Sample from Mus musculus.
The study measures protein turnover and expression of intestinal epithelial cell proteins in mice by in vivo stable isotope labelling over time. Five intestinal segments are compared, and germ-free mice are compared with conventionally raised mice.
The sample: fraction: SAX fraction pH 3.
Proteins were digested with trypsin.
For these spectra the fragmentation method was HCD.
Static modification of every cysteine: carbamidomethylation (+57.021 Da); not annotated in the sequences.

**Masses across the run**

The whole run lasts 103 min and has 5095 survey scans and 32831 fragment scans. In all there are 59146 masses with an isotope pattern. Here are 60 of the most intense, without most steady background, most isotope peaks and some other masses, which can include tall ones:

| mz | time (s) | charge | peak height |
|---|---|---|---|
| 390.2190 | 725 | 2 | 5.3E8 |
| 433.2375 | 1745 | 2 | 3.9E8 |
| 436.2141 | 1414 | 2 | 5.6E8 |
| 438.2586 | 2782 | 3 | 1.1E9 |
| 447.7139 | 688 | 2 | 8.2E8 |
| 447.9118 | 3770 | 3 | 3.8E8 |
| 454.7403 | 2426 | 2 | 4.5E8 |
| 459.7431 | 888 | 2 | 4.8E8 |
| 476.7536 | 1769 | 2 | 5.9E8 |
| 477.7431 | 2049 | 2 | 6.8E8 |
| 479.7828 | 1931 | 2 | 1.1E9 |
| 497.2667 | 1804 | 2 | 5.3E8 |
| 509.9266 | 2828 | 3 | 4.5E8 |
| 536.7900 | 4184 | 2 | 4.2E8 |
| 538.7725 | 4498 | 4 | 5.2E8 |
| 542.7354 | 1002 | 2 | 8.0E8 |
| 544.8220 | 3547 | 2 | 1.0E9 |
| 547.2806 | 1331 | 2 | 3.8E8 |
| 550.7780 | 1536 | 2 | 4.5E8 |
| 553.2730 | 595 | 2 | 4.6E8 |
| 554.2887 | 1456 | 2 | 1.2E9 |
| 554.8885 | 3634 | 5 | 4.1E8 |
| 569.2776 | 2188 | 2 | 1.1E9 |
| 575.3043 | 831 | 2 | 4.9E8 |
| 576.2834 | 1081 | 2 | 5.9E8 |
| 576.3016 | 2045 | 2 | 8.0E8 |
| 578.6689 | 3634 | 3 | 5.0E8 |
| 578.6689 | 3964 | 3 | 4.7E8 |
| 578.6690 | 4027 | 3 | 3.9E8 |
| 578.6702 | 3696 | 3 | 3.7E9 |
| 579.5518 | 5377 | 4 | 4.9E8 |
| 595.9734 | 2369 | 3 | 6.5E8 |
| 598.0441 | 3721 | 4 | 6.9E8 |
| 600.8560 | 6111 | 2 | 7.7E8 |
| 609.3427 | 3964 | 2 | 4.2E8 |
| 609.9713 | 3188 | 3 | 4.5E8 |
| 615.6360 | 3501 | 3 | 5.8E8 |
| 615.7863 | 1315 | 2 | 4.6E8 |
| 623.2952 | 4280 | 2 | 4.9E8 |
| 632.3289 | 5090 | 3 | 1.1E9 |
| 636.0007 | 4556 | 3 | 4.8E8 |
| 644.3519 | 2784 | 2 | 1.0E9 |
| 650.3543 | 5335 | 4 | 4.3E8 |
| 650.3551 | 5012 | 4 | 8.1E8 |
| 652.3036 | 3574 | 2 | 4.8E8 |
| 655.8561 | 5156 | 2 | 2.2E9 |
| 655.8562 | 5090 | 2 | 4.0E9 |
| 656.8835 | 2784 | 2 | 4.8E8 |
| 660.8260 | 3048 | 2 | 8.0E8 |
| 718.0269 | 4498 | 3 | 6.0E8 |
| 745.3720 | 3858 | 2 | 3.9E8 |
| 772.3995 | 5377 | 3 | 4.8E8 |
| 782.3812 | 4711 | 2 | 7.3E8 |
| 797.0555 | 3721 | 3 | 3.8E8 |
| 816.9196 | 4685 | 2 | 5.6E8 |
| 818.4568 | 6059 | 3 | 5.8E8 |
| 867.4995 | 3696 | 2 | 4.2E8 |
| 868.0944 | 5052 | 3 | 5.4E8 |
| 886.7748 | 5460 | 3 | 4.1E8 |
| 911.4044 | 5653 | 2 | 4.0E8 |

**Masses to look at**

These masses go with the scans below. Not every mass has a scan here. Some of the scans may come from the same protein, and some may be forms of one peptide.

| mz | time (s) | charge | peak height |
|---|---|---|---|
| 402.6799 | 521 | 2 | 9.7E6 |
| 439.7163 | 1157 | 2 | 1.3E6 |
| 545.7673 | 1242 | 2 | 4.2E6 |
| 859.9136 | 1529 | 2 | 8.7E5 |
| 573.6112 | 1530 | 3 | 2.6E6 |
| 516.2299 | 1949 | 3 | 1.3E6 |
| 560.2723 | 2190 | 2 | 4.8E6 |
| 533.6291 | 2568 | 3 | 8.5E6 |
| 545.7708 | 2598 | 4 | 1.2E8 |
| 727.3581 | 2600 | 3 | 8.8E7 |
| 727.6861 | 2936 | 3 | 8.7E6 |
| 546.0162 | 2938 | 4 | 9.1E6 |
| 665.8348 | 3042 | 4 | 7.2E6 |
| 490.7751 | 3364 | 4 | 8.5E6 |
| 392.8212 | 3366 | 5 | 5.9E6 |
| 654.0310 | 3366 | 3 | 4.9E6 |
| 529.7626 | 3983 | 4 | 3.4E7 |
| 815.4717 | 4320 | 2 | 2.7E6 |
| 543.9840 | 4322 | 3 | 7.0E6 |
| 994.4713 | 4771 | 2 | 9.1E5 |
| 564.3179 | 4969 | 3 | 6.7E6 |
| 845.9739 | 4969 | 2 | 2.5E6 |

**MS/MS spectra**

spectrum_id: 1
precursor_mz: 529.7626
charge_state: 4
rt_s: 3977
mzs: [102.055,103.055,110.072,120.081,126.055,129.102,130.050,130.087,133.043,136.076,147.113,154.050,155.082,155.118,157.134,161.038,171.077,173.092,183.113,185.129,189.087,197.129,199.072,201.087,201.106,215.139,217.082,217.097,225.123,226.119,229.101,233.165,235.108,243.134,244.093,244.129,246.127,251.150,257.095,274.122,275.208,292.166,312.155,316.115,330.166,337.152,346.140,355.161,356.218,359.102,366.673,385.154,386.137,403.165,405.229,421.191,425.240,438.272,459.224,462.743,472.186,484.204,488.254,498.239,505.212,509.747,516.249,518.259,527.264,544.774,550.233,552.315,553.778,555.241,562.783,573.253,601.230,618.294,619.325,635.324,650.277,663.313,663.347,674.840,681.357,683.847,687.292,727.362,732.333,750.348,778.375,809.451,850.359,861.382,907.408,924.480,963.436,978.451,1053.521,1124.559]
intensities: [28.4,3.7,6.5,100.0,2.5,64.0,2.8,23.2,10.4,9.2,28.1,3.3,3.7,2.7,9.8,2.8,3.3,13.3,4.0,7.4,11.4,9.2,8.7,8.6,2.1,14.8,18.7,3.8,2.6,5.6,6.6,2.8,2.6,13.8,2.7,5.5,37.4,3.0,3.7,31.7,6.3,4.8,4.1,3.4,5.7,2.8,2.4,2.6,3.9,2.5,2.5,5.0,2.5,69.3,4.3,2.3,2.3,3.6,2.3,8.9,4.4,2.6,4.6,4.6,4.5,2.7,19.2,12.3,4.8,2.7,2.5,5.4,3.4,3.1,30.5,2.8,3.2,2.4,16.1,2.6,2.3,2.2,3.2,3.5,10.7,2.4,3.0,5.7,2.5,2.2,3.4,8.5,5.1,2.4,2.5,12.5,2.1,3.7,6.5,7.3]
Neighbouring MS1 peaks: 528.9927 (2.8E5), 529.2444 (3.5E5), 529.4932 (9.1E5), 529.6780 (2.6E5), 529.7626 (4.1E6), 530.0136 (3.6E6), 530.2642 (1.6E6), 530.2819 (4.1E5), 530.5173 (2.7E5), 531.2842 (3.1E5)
Ion assignments: 120.081: imm(F), 403.165: b3, 129.102: y1-H2O, 246.127: a2, 274.122: b2, 562.783: y9(2+), 102.055: imm(E), 147.113: y1, 130.087: y1-NH3, 516.249: b4, 217.082: internal SE, 619.325: y10(2+), 215.139: internal LE-CO, 243.134: internal LE, 173.092: internal AE-CO, 924.480: y7, 518.259: y8-H2O(2+), 189.087: internal SE-CO, 681.357: y5, 133.043: a1, 157.134: internal LA-CO, 136.076: imm(Y), 462.743: y7(2+), 199.072: internal SE-H2O, 201.087: internal AE, 809.451: y6, 185.129: internal LA, 1124.559: y9, 1053.521: y8, 275.208: y2, 330.166: internal SEL, 727.362: y12(2+), 244.129: internal DK, 552.315: y4, 385.154: b3-H2O, 527.264: y8(2+), 292.166: internal YK, 488.254: a4, 498.239: b4-H2O, 405.229: y6(2+), 312.155: internal SEL-H2O, 356.218: internal LEL, 217.097: internal FS-H2O, 438.272: y3, 674.840: y11-H2O(2+), 553.778: y9-H2O(2+), 316.115: internal AED, 663.347: y5-H2O, 244.093: internal EN, 235.108: internal FS, 225.123: internal LE-H2O, 635.324: a5, 732.333: b6-H2O, 683.847: y11(2+), 861.382: b7-H2O, 663.313: b5, 750.348: b6
Interpretation: CLELFSELAEDKENYKK
Estimated confidence: 0.99
Source protein: Heat shock protein HSP 90-beta (Hsp90ab1, P11499)

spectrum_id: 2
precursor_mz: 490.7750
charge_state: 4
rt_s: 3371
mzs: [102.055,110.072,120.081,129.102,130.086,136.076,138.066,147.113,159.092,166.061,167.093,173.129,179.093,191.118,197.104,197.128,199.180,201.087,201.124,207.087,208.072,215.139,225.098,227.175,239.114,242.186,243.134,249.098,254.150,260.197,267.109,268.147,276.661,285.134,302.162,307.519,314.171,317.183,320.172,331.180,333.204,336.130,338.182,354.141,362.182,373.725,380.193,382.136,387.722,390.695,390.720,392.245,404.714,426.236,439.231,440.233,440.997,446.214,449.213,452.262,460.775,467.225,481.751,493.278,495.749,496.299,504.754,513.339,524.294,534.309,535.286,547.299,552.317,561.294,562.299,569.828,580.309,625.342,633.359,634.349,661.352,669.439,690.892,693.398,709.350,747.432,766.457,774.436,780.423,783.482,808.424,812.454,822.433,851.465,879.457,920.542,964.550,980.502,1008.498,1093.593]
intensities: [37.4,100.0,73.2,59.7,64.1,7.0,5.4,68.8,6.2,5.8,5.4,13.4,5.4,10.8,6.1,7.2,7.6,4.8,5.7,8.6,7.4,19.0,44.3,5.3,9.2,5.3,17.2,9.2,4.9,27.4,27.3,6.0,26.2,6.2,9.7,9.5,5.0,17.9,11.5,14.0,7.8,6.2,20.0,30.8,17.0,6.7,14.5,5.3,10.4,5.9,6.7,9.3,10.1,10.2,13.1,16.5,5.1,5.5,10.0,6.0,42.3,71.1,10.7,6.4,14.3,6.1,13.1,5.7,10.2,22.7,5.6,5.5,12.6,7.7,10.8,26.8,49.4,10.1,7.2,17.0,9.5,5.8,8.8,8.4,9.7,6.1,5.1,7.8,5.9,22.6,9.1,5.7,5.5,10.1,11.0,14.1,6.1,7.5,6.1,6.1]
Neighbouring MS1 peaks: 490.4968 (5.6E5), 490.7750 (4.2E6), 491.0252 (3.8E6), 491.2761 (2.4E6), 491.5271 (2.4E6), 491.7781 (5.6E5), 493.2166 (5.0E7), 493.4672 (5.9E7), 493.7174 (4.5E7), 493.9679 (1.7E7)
Ion assignments: 110.072: imm(H), 120.081: imm(F), 467.225: b4, 147.113: y1, 130.086: y1-NH3, 129.102: y1-H2O, 580.309: b5, 225.098: internal SH, 460.775: y8(2+), 102.055: imm(E), 354.141: internal SHE, 260.197: y2, 267.109: internal HE, 569.828: y10(2+), 534.309: y9(2+), 783.482: y7, 338.182: b3, 215.139: internal EL-CO, 243.134: internal EL, 634.349: y11(2+), 362.182: internal HEL-H2O, 380.193: internal HEL, 920.542: y8, 173.129: a2, 439.231: a4, 552.317: a5, 320.172: b3-H2O, 562.299: b5-H2O, 625.342: y11-H2O(2+), 449.213: b4-H2O, 307.519: y8(3+), 392.245: y7(2+), 249.098: internal HE-H2O, 239.114: internal HE-CO, 690.892: y12(2+), 207.087: internal SH-H2O, 693.398: b6, 199.180: internal LL-CO, 197.128: internal PV, 493.278: internal HELL, 336.130: internal SHE-H2O, 285.134: internal FH, 197.104: internal SH-CO, 747.432: y13(2+), 452.262: y8-NH3(2+), 669.439: y6, 513.339: y5, 201.124: b2, 822.433: b7, 242.186: y2-H2O, 227.175: internal LL, 766.457: y7-NH3, 314.171: internal LEA, 254.150: internal GPV, 201.087: internal EA
Interpretation: LSHELLEAFHNRGPVIK
Estimated confidence: 0.99
Source protein: Small ribosomal subunit protein uS7m (Mrps7, Q80X85)

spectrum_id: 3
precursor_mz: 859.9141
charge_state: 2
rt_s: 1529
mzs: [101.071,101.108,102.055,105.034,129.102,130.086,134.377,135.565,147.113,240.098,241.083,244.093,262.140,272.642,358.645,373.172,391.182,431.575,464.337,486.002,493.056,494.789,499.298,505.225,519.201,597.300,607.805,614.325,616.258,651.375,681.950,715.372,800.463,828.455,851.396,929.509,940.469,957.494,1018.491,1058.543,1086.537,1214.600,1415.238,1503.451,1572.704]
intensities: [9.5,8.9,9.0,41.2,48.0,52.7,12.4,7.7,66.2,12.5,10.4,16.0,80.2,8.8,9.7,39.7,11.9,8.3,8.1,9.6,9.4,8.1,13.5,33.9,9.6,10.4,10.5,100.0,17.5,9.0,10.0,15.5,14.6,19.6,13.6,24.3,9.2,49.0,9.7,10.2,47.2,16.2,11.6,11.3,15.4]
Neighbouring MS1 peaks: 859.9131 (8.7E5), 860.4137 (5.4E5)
Ion assignments: 614.325: b5, 262.140: y2, 147.113: y1, 130.086: y1-NH3, 957.494: b8, 129.102: y1-H2O, 1086.537: b9, 373.172: y3-H2O, 505.225: y4, 929.509: a8, 828.455: b7, 616.258: y5-NH3, 1214.600: b10, 244.093: internal QD, 715.372: b6, 1572.704: b13, 800.463: a7, 851.396: parent-NH3(2+), 499.298: b4, 391.182: y3, 607.805: b10(2+), 597.300: b5-NH3, 1058.543: a9, 101.071: imm(Q), 940.469: b8-NH3, 102.055: imm(E), 101.108: imm(K)
Interpretation: RTIQDTLEEQNEDK
Estimated confidence: 0.99
Source protein: DNA ligase 1 (Lig1, P37913)

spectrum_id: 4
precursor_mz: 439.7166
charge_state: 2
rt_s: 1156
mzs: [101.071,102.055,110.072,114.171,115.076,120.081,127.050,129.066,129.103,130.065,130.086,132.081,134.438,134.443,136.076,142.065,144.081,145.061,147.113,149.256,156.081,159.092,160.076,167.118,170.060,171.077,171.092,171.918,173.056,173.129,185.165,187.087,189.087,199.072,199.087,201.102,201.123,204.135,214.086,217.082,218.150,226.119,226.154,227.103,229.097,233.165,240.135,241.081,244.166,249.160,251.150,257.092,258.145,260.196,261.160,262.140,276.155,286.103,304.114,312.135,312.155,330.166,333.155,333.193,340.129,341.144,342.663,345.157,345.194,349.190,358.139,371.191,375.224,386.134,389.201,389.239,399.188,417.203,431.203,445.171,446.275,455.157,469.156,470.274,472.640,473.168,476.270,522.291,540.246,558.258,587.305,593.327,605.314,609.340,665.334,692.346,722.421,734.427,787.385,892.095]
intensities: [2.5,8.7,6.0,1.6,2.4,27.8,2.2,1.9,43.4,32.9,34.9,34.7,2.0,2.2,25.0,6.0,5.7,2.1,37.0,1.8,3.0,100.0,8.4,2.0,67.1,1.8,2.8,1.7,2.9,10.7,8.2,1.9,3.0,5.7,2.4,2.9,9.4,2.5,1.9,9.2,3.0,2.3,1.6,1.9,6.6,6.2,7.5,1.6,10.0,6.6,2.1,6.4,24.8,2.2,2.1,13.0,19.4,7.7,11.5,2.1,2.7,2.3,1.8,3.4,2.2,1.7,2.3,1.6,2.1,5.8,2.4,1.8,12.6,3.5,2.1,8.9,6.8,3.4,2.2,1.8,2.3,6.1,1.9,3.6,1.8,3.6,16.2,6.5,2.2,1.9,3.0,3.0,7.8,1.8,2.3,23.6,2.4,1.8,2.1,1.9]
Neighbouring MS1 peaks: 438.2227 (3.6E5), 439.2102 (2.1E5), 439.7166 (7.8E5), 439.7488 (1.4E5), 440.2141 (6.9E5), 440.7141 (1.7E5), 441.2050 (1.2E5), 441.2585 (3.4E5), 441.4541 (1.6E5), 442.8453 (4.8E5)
Ion assignments: 159.092: imm(W), 129.103: y1-H2O, 147.113: y1, 130.086: y1-NH3, 258.145: y2-H2O, 692.346: y6, 276.155: y2, 476.270: y4, 304.114: internal SES, 389.239: y3, 102.055: imm(E), 605.314: y5, 286.103: internal SES-H2O, 587.305: y5-H2O, 312.155: internal ESL-H2O, 330.166: internal ESL, 431.203: parent-NH3(2+)
Interpretation: WSESLEK
Estimated confidence: 0.99
Source protein: Regulator of G-protein signaling 3 (Rgs3, Q9DC04)
Apparently also in the isolation window: DGNAFLDK [z=2] - 173.056: b2, 262.140: y2, 358.139: b4, 375.224: y3, 522.291: y4, 593.327: y5

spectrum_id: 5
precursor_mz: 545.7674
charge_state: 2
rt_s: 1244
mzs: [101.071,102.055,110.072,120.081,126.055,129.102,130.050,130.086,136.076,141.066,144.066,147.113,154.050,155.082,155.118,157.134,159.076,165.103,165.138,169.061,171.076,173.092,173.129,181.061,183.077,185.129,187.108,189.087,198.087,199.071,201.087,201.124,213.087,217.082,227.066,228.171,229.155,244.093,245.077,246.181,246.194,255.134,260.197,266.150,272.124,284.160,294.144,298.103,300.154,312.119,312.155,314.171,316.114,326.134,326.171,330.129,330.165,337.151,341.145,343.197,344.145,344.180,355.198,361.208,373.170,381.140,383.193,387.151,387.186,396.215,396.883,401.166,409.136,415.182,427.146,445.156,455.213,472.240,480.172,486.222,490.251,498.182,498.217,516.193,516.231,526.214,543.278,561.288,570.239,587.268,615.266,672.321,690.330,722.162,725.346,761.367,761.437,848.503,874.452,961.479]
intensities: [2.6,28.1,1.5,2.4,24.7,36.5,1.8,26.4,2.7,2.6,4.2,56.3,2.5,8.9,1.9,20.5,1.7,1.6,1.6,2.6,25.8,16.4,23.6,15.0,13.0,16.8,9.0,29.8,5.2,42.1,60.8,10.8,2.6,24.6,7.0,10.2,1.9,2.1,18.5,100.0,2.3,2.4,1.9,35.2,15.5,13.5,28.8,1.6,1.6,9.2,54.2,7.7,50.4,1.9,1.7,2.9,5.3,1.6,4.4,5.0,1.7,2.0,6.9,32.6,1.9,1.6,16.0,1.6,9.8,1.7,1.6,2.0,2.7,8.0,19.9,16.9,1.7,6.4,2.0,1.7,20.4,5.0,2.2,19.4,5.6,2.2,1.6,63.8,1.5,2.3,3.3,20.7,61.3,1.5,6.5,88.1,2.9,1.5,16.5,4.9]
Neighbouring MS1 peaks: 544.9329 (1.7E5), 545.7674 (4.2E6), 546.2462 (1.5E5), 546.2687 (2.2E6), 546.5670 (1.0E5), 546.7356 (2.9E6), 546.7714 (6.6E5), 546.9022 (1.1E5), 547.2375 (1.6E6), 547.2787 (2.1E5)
Ion assignments: 246.181: y2, 761.367: y7, 561.288: y5, 690.330: y6, 201.087: internal AE, 147.113: y1, 312.155: b3-H2O, 316.114: internal AED, 199.071: b2-H2O, 129.102: y1-H2O, 361.208: y3, 189.087: a2, 102.055: a1, 130.086: y1-NH3, 217.082: b2, 173.129: internal SL-CO, 672.321: y6-H2O, 157.134: internal LA-CO, 490.251: y4, 245.077: internal ED, 445.156: internal EAED, 185.129: internal LA, 874.452: y8, 173.092: internal AE-CO, 383.193: b4-H2O, 272.124: internal AEA, 183.077: internal AE-H2O, 201.124: internal SL, 228.171: y2-H2O, 312.119: internal EAE-H2O, 415.182: internal AEDV, 314.171: internal LAE, 227.066: internal ED-H2O, 472.240: y4-H2O, 330.165: b3, 343.197: y3-H2O, 961.479: y9, 330.129: internal EAE, 401.166: internal AEAE, 344.180: y3-NH3, 326.134: internal EDV-H2O, 229.155: y2-NH3, 344.145: internal EDV, 337.151: y6-NH3(2+), 298.103: internal AED-H2O, 543.278: y5-H2O
Interpretation: ESLAEAEDVK
Estimated confidence: 0.99
Source protein: a variant or close relative of DNA ligase 1 (Lig1, P37913)

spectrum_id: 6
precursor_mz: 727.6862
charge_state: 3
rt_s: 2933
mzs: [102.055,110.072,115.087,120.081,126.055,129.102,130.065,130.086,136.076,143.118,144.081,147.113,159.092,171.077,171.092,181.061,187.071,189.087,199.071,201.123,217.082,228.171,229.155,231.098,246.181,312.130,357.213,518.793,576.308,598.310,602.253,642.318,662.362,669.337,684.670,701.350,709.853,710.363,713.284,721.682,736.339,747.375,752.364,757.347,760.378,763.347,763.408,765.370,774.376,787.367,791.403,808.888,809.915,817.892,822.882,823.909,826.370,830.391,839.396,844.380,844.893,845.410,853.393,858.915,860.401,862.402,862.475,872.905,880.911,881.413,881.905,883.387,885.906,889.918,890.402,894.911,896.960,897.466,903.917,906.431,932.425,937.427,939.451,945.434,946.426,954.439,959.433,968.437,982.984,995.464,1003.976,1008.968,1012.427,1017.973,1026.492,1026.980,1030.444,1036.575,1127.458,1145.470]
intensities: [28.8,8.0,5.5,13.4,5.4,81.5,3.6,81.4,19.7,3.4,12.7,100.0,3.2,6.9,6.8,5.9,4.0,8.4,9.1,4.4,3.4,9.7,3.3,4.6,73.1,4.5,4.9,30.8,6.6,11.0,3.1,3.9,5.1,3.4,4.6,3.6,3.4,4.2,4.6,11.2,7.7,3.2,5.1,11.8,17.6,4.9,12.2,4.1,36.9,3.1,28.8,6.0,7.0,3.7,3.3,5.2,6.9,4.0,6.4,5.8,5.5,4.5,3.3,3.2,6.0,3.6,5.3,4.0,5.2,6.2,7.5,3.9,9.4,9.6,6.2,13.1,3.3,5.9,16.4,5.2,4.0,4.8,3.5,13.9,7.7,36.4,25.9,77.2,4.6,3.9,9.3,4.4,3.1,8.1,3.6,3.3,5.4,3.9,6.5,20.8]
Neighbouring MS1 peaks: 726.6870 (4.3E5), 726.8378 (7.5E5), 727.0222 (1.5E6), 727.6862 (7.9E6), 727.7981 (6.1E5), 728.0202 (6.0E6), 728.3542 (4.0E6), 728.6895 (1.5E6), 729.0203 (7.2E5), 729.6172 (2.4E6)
Ion assignments: 147.113: y1, 129.102: y1-H2O, 130.086: y1-NH3, 968.437: b18(2+), 246.181: y2, 518.793: y9(2+), 102.055: a1, 959.433: b18-H2O(2+), 1145.470: b11, 136.076: imm(Y), 903.917: b17(2+), 894.911: b17-H2O(2+), 721.682: parent-H2O(3+), 228.171: y2-H2O, 199.071: b2-H2O, 189.087: a2, 1017.973: b19(2+), 736.339: b14(2+), 826.370: b8-H2O, 576.308: y10(2+), 1127.458: b11-H2O, 897.466: y16(2+) M+1, 844.380: b8, 1030.444: b10, 357.213: y3-H2O, 763.347: b15-NH3(2+), 982.984: y18(2+), 231.098: internal TE, 684.670: y19(3+), 713.284: b7-H2O, 1008.968: b19-H2O(2+), 187.071: internal GE, 883.387: b9-H2O, 1036.575: y9, 669.337: y12(2+), 217.082: b2, 229.155: y2-NH3, 853.393: b16(2+), 896.960: y16(2+), 1012.427: b10-H2O, 602.253: b6
Interpretation: ESGN[Deamidated]GRELGEDGLRAYTEVK
Estimated confidence: 0.90
Source protein: Aldehyde dehydrogenase X, mitochondrial (Aldh1b1, Q9CZS1)

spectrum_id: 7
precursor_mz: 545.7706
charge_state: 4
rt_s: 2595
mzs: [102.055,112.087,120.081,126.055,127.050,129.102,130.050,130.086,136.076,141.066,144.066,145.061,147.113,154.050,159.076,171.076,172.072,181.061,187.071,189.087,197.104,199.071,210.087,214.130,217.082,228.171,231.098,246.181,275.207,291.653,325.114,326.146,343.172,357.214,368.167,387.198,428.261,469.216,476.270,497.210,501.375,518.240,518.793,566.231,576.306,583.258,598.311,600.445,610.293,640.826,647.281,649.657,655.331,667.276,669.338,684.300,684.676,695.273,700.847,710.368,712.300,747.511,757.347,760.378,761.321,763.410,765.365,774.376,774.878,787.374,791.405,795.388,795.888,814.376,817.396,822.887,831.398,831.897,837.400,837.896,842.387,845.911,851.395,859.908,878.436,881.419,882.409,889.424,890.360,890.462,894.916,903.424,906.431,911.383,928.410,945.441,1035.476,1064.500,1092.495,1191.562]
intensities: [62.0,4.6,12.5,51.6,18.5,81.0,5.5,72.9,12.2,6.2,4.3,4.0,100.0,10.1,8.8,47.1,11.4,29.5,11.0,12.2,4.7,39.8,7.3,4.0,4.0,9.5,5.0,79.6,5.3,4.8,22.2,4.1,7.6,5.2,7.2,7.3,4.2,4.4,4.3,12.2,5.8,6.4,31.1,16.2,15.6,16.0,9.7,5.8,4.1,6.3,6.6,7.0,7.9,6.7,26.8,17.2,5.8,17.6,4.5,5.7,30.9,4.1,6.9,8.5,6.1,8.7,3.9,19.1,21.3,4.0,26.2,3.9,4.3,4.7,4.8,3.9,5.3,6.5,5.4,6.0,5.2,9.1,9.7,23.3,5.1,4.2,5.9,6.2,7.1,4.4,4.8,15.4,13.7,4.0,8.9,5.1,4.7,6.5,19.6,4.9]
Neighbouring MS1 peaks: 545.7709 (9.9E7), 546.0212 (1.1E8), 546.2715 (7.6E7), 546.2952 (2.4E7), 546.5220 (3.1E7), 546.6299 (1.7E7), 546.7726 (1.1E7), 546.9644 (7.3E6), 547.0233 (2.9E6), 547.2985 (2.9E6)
Relative to scan 6, the neutral mass is about 0.98 Da lighter. Shared peaks include that scan's b2, y1, y2, y9(2+), y10(2+) and y12(2+). Shifted by that mass, divided by the ion's charge: scan 6's b17(2+) to 903.424.
Ion assignments: 147.113: y1, 129.102: y1-H2O, 246.181: y2, 130.086: y1-NH3, 102.055: a1, 199.071: b2-H2O, 518.793: y9(2+), 712.300: b7-H2O, 669.338: y12(2+), 127.050: internal SG-H2O, 583.258: b6-H2O, 576.306: y10(2+), 903.424: b17(2+), 189.087: a2, 136.076: imm(Y), 172.072: internal GN, 187.071: internal GE, 598.311: y16(3+), 228.171: y2-H2O, 159.076: internal GE-CO, 655.331: y18(3+), 343.172: internal GRE, 640.826: y11(2+), 882.409: b9-H2O, 710.368: y6, 357.214: y3-H2O, 231.098: internal TE, 894.916: b17-NH3(2+), 112.087: imm(R-NH3), 476.270: y4, 214.130: internal GR, 217.082: b2, 145.061: internal SG
Interpretation: ESGNGRELGEDGLRAYTEVK
Estimated confidence: 0.99
Source protein: Aldehyde dehydrogenase X, mitochondrial (Aldh1b1, Q9CZS1)
Apparently also in the isolation window: RTEMENEFVLIKK [z=3] - 275.207: y2, 387.198: b3, 501.375: y4, 518.240: b4, 600.445: y5, 647.281: b5, 747.511: y6, 761.321: b6

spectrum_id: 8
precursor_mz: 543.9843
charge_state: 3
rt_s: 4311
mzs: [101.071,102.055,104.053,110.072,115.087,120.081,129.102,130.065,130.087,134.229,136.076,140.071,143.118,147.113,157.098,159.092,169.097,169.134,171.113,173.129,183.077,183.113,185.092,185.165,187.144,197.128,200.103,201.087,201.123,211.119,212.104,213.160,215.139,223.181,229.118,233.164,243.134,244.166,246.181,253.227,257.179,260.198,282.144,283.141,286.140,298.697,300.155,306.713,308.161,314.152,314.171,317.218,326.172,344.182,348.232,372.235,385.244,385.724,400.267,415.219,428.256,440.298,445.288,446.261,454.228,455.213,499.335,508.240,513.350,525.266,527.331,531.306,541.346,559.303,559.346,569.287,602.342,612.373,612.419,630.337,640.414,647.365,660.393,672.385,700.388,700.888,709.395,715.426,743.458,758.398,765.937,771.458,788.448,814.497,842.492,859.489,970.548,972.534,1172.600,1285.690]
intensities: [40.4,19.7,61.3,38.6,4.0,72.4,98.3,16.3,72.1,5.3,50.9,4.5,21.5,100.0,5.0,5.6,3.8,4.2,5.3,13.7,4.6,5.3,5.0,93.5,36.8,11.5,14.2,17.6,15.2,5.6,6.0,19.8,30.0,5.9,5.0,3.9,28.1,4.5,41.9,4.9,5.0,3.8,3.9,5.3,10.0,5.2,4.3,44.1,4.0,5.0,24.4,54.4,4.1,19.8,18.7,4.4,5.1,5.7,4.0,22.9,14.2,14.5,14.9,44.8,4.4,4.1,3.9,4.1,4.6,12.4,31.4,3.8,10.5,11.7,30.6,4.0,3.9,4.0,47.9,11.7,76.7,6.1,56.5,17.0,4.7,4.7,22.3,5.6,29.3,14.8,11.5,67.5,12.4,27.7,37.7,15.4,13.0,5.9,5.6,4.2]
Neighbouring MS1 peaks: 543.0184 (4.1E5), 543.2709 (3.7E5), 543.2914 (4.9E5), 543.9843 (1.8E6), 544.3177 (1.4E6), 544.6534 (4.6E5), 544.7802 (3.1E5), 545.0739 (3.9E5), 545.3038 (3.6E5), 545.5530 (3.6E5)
Ion assignments: 147.113: y1, 129.102: y1-H2O, 185.165: a2, 640.414: b6, 130.087: y1-NH3, 771.458: b7, 104.053: imm(M), 660.393: y6, 317.218: y3, 612.419: a6, 446.261: y4, 246.181: y2, 101.071: imm(Q), 842.492: b8, 187.144: internal TL-CO, 527.331: b5, 559.346: y5, 215.139: internal TL, 743.458: a7, 243.134: internal LE, 814.497: a8, 314.171: internal LEA, 415.219: internal TLEA, 709.395: y13(2+), 143.118: internal AV-CO, 213.160: b2, 344.182: internal TLE, 102.055: imm(E), 201.087: internal EA, 859.489: y8, 201.123: internal SL, 440.298: b4, 200.103: internal AQ, 173.129: internal SL-CO, 970.548: b9, 788.448: y7, 765.937: y14(2+), 197.128: internal TL-H2O, 385.724: y7-H2O(2+), 171.113: internal AV, 183.113: internal SL-H2O, 700.888: y13-NH3(2+), 700.388: y13-H2O(2+), 183.077: internal EA-H2O, 300.155: internal EAV, 326.172: internal TLE-H2O, 282.144: internal EAV-H2O, 499.335: a5
Interpretation: VLARSLMAQTLEAVK
Estimated confidence: 0.99
Source protein: Small ribosomal subunit protein uS7m (Mrps7, Q80X85)

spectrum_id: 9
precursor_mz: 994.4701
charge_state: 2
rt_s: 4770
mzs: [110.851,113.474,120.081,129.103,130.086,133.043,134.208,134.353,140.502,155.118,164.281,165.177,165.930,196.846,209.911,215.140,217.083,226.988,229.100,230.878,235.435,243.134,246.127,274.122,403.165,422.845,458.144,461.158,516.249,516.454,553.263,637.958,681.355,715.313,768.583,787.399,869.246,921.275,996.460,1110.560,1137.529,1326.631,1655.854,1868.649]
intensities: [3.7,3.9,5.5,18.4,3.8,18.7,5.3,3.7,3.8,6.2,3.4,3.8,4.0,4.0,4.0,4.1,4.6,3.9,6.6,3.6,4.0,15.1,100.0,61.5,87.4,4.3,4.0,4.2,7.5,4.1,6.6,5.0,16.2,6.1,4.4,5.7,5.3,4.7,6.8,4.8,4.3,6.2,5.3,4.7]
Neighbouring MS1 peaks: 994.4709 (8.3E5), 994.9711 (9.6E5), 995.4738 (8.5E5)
Relative to scan 1, this peptide measures about 128.10 Da lighter. The peaks in common include that scan's b2, b3 and b4. Moved by the same mass: scan 1's y5 to 553.263 (y4 here), y6 to 681.355 (y5 here), y9 to 996.460 (y8 here).
Ion assignments: 246.127: a2, 403.165: b3, 274.122: b2, 133.043: a1, 129.103: y1-H2O, 681.355: y5, 243.134: internal LE, 516.249: b4, 996.460: y8, 553.263: y4, 120.081: imm(F), 217.083: internal SE, 215.140: internal LE-CO, 130.086: y1-NH3
Interpretation: CLELFSELAEDKENYK
Estimated confidence: 0.90
Source protein: Heat shock protein HSP 90-beta (Hsp90ab1, P11499)

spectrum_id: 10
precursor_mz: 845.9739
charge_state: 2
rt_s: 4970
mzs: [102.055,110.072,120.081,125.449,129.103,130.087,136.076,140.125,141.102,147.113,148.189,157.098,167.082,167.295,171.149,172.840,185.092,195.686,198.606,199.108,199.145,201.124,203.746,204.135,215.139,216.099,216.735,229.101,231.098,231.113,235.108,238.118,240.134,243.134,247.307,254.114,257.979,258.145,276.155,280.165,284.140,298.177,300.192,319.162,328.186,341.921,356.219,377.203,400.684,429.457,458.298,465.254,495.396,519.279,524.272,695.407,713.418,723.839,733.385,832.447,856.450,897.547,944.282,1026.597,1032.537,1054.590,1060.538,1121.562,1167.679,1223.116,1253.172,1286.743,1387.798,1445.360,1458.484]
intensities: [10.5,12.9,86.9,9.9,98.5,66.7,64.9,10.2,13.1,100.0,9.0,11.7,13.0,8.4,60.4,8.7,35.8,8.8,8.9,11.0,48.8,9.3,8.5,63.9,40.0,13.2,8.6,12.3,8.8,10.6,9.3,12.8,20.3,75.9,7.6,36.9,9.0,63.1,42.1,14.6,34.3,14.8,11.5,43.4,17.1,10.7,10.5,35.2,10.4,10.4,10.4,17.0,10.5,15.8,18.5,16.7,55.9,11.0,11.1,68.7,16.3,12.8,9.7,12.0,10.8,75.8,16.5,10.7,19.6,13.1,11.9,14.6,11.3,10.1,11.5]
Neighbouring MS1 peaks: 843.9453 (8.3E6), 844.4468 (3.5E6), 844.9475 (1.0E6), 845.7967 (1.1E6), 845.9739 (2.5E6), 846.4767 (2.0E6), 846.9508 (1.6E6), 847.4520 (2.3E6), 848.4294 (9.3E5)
Ion assignments: 147.113: y1, 129.103: y1-H2O, 120.081: imm(F), 1054.590: b9, 130.087: y1-NH3, 258.145: y2-H2O, 171.149: a2, 199.145: b2, 276.155: y2, 377.203: y3, 1167.679: b10, 524.272: y4, 328.186: b3, 1026.597: a9, 300.192: a3, 102.055: imm(E)
Interpretation: VVEISRLQEIFTEK
Estimated confidence: 0.99
Source protein: Syntaxin-18 (Stx18, Q8VDS8)

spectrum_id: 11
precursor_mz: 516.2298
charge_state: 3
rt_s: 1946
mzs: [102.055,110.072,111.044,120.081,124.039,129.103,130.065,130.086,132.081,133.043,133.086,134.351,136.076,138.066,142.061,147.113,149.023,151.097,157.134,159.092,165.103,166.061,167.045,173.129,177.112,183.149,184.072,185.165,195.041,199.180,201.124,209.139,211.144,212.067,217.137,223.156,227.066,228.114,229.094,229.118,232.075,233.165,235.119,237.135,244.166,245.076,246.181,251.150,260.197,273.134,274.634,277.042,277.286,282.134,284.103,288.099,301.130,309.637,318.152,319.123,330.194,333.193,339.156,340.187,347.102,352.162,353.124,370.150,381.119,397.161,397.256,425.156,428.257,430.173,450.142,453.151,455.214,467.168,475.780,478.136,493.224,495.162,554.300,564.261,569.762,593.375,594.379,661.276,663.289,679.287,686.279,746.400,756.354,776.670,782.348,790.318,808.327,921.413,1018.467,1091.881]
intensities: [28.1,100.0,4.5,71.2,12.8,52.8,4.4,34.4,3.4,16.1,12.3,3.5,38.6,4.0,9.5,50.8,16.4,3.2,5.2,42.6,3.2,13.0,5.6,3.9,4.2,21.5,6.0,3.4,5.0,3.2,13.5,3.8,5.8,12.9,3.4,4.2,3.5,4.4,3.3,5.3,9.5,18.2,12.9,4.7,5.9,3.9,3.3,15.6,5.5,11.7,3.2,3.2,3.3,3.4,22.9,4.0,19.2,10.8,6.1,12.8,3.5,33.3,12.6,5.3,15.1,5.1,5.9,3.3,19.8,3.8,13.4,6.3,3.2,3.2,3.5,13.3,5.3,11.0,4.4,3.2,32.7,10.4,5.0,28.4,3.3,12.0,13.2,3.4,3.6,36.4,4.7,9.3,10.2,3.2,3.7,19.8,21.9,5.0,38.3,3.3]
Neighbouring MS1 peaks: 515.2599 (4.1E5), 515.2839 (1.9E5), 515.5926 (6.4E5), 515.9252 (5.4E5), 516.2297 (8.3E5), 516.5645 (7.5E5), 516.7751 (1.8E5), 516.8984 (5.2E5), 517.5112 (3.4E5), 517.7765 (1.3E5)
Ion assignments: 110.072: imm(H), 129.103: y1-H2O, 147.113: y1, 159.092: imm(W), 136.076: imm(Y), 1018.467: y8, 679.287: y5, 130.086: y1-NH3, 333.193: y2, 493.224: y3, 564.261: y4, 102.055: imm(E), 808.327: y6, 790.318: y6-H2O, 133.043: imm(C(cam)), 347.102: internal DAC, 212.067: b2-NH3, 455.214: internal PIED, 340.187: internal PIE, 921.413: y7, 686.279: internal PIEDAC, 661.276: y5-H2O, 229.094: b2
Interpretation: NNYHPIEDACWK
Estimated confidence: 0.99
Source protein: DNA ligase 1 (Lig1, P37913)

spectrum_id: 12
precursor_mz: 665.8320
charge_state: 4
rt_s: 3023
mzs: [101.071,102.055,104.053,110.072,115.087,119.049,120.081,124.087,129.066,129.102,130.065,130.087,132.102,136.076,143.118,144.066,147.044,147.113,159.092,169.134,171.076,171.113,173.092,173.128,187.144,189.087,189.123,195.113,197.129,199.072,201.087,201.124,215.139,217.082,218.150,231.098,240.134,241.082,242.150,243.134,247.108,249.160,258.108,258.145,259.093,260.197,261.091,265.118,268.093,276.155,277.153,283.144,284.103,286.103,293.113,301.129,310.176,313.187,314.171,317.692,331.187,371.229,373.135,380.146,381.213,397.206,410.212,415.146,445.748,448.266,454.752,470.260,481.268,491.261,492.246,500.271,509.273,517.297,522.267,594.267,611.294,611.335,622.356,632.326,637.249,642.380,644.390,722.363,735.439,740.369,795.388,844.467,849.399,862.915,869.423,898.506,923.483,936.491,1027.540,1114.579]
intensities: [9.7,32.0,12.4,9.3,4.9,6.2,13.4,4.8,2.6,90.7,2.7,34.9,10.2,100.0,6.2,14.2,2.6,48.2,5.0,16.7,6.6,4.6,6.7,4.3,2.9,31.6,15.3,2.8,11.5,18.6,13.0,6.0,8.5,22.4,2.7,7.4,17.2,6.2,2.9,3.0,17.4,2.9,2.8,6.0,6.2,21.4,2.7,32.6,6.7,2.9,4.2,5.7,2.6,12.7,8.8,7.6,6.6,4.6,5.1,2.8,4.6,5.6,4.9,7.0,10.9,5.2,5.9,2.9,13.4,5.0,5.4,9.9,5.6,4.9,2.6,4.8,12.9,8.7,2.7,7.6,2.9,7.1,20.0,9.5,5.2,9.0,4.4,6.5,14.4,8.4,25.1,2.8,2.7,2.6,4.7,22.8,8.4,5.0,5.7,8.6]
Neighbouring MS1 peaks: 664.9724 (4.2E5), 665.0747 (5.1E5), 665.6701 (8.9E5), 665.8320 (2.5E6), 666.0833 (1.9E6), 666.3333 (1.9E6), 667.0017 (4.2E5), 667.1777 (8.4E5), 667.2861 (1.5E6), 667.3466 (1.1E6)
Ion assignments: 136.076: imm(Y), 129.102: y1-H2O, 147.113: y1, 130.087: y1-NH3, 265.118: a2, 102.055: a1, 795.388: y6, 260.197: y2, 101.071: imm(Q), 632.326: y5, 293.113: b2, 517.297: y4, 740.369: b5, 923.483: y7, 594.267: b4-H2O, 722.363: b5-H2O, 410.212: b6-H2O(2+), 371.229: y3-H2O, 397.206: internal PVAE, 314.171: internal AEL, 448.266: internal YRK, 936.491: b7, 373.135: internal DQE, 500.271: y4-NH3, 869.423: b14(2+), 862.915: y14(2+)
Interpretation: EYYRKPVAELTEEEKYDQELK
Estimated confidence: 0.90
Source protein: Small ribosomal subunit protein uS7m (Mrps7, Q80X85)

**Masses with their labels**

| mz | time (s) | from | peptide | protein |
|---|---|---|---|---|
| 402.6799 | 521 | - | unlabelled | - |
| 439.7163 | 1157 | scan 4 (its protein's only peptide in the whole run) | WSESLEK | Rgs3 (rests on one peptide) |
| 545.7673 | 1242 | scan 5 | ESLAEAEDVK | a variant or close relative of Lig1 |
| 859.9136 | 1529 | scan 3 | RTIQDTLEEQNEDK | Lig1 |
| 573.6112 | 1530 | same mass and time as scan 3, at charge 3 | RTIQDTLEEQNEDK | Lig1 |
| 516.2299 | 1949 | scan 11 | NNYHPIEDACWK | Lig1 |
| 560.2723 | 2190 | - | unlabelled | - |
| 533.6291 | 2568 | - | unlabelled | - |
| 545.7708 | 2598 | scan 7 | ESGNGRELGEDGLRAYTEVK | Aldh1b1 |
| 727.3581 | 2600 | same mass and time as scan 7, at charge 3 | ESGNGRELGEDGLRAYTEVK | Aldh1b1 |
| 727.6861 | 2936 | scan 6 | ESGN[Deamidated]GRELGEDGLRAYTEVK | Aldh1b1 |
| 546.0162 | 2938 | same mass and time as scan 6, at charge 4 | ESGN[Deamidated]GRELGEDGLRAYTEVK | Aldh1b1 |
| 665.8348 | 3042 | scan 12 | EYYRKPVAELTEEEKYDQELK | Mrps7 |
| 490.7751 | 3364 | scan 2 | LSHELLEAFHNRGPVIK | Mrps7 |
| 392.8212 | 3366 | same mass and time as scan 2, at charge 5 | LSHELLEAFHNRGPVIK | Mrps7 |
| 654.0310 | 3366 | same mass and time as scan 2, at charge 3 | LSHELLEAFHNRGPVIK | Mrps7 |
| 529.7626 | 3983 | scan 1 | CLELFSELAEDKENYKK | Hsp90ab1 |
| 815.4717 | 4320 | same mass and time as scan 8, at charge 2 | VLARSLMAQTLEAVK | Mrps7 |
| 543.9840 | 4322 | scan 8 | VLARSLMAQTLEAVK | Mrps7 |
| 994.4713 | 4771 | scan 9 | CLELFSELAEDKENYK | Hsp90ab1 |
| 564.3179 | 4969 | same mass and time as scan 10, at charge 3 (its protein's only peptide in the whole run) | VVEISRLQEIFTEK | Stx18 (rests on one peptide) |
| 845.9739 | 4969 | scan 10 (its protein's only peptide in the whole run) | VVEISRLQEIFTEK | Stx18 (rests on one peptide) |

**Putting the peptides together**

- Scans 1 and 9: 2 peptides of Heat shock protein HSP 90-beta (Hsp90ab1, P11499). These scans cover residues 412-428 of its 724 residues.
- Scans 2, 8 and 12: 3 peptides of Small ribosomal subunit protein uS7m (Mrps7, Q80X85). These scans cover residues 49-69, 105-119 and 205-221 of its 242 residues.
- Scans 3, 5 and 11: 3 peptides of DNA ligase 1 (Lig1, P37913) or of its close relatives.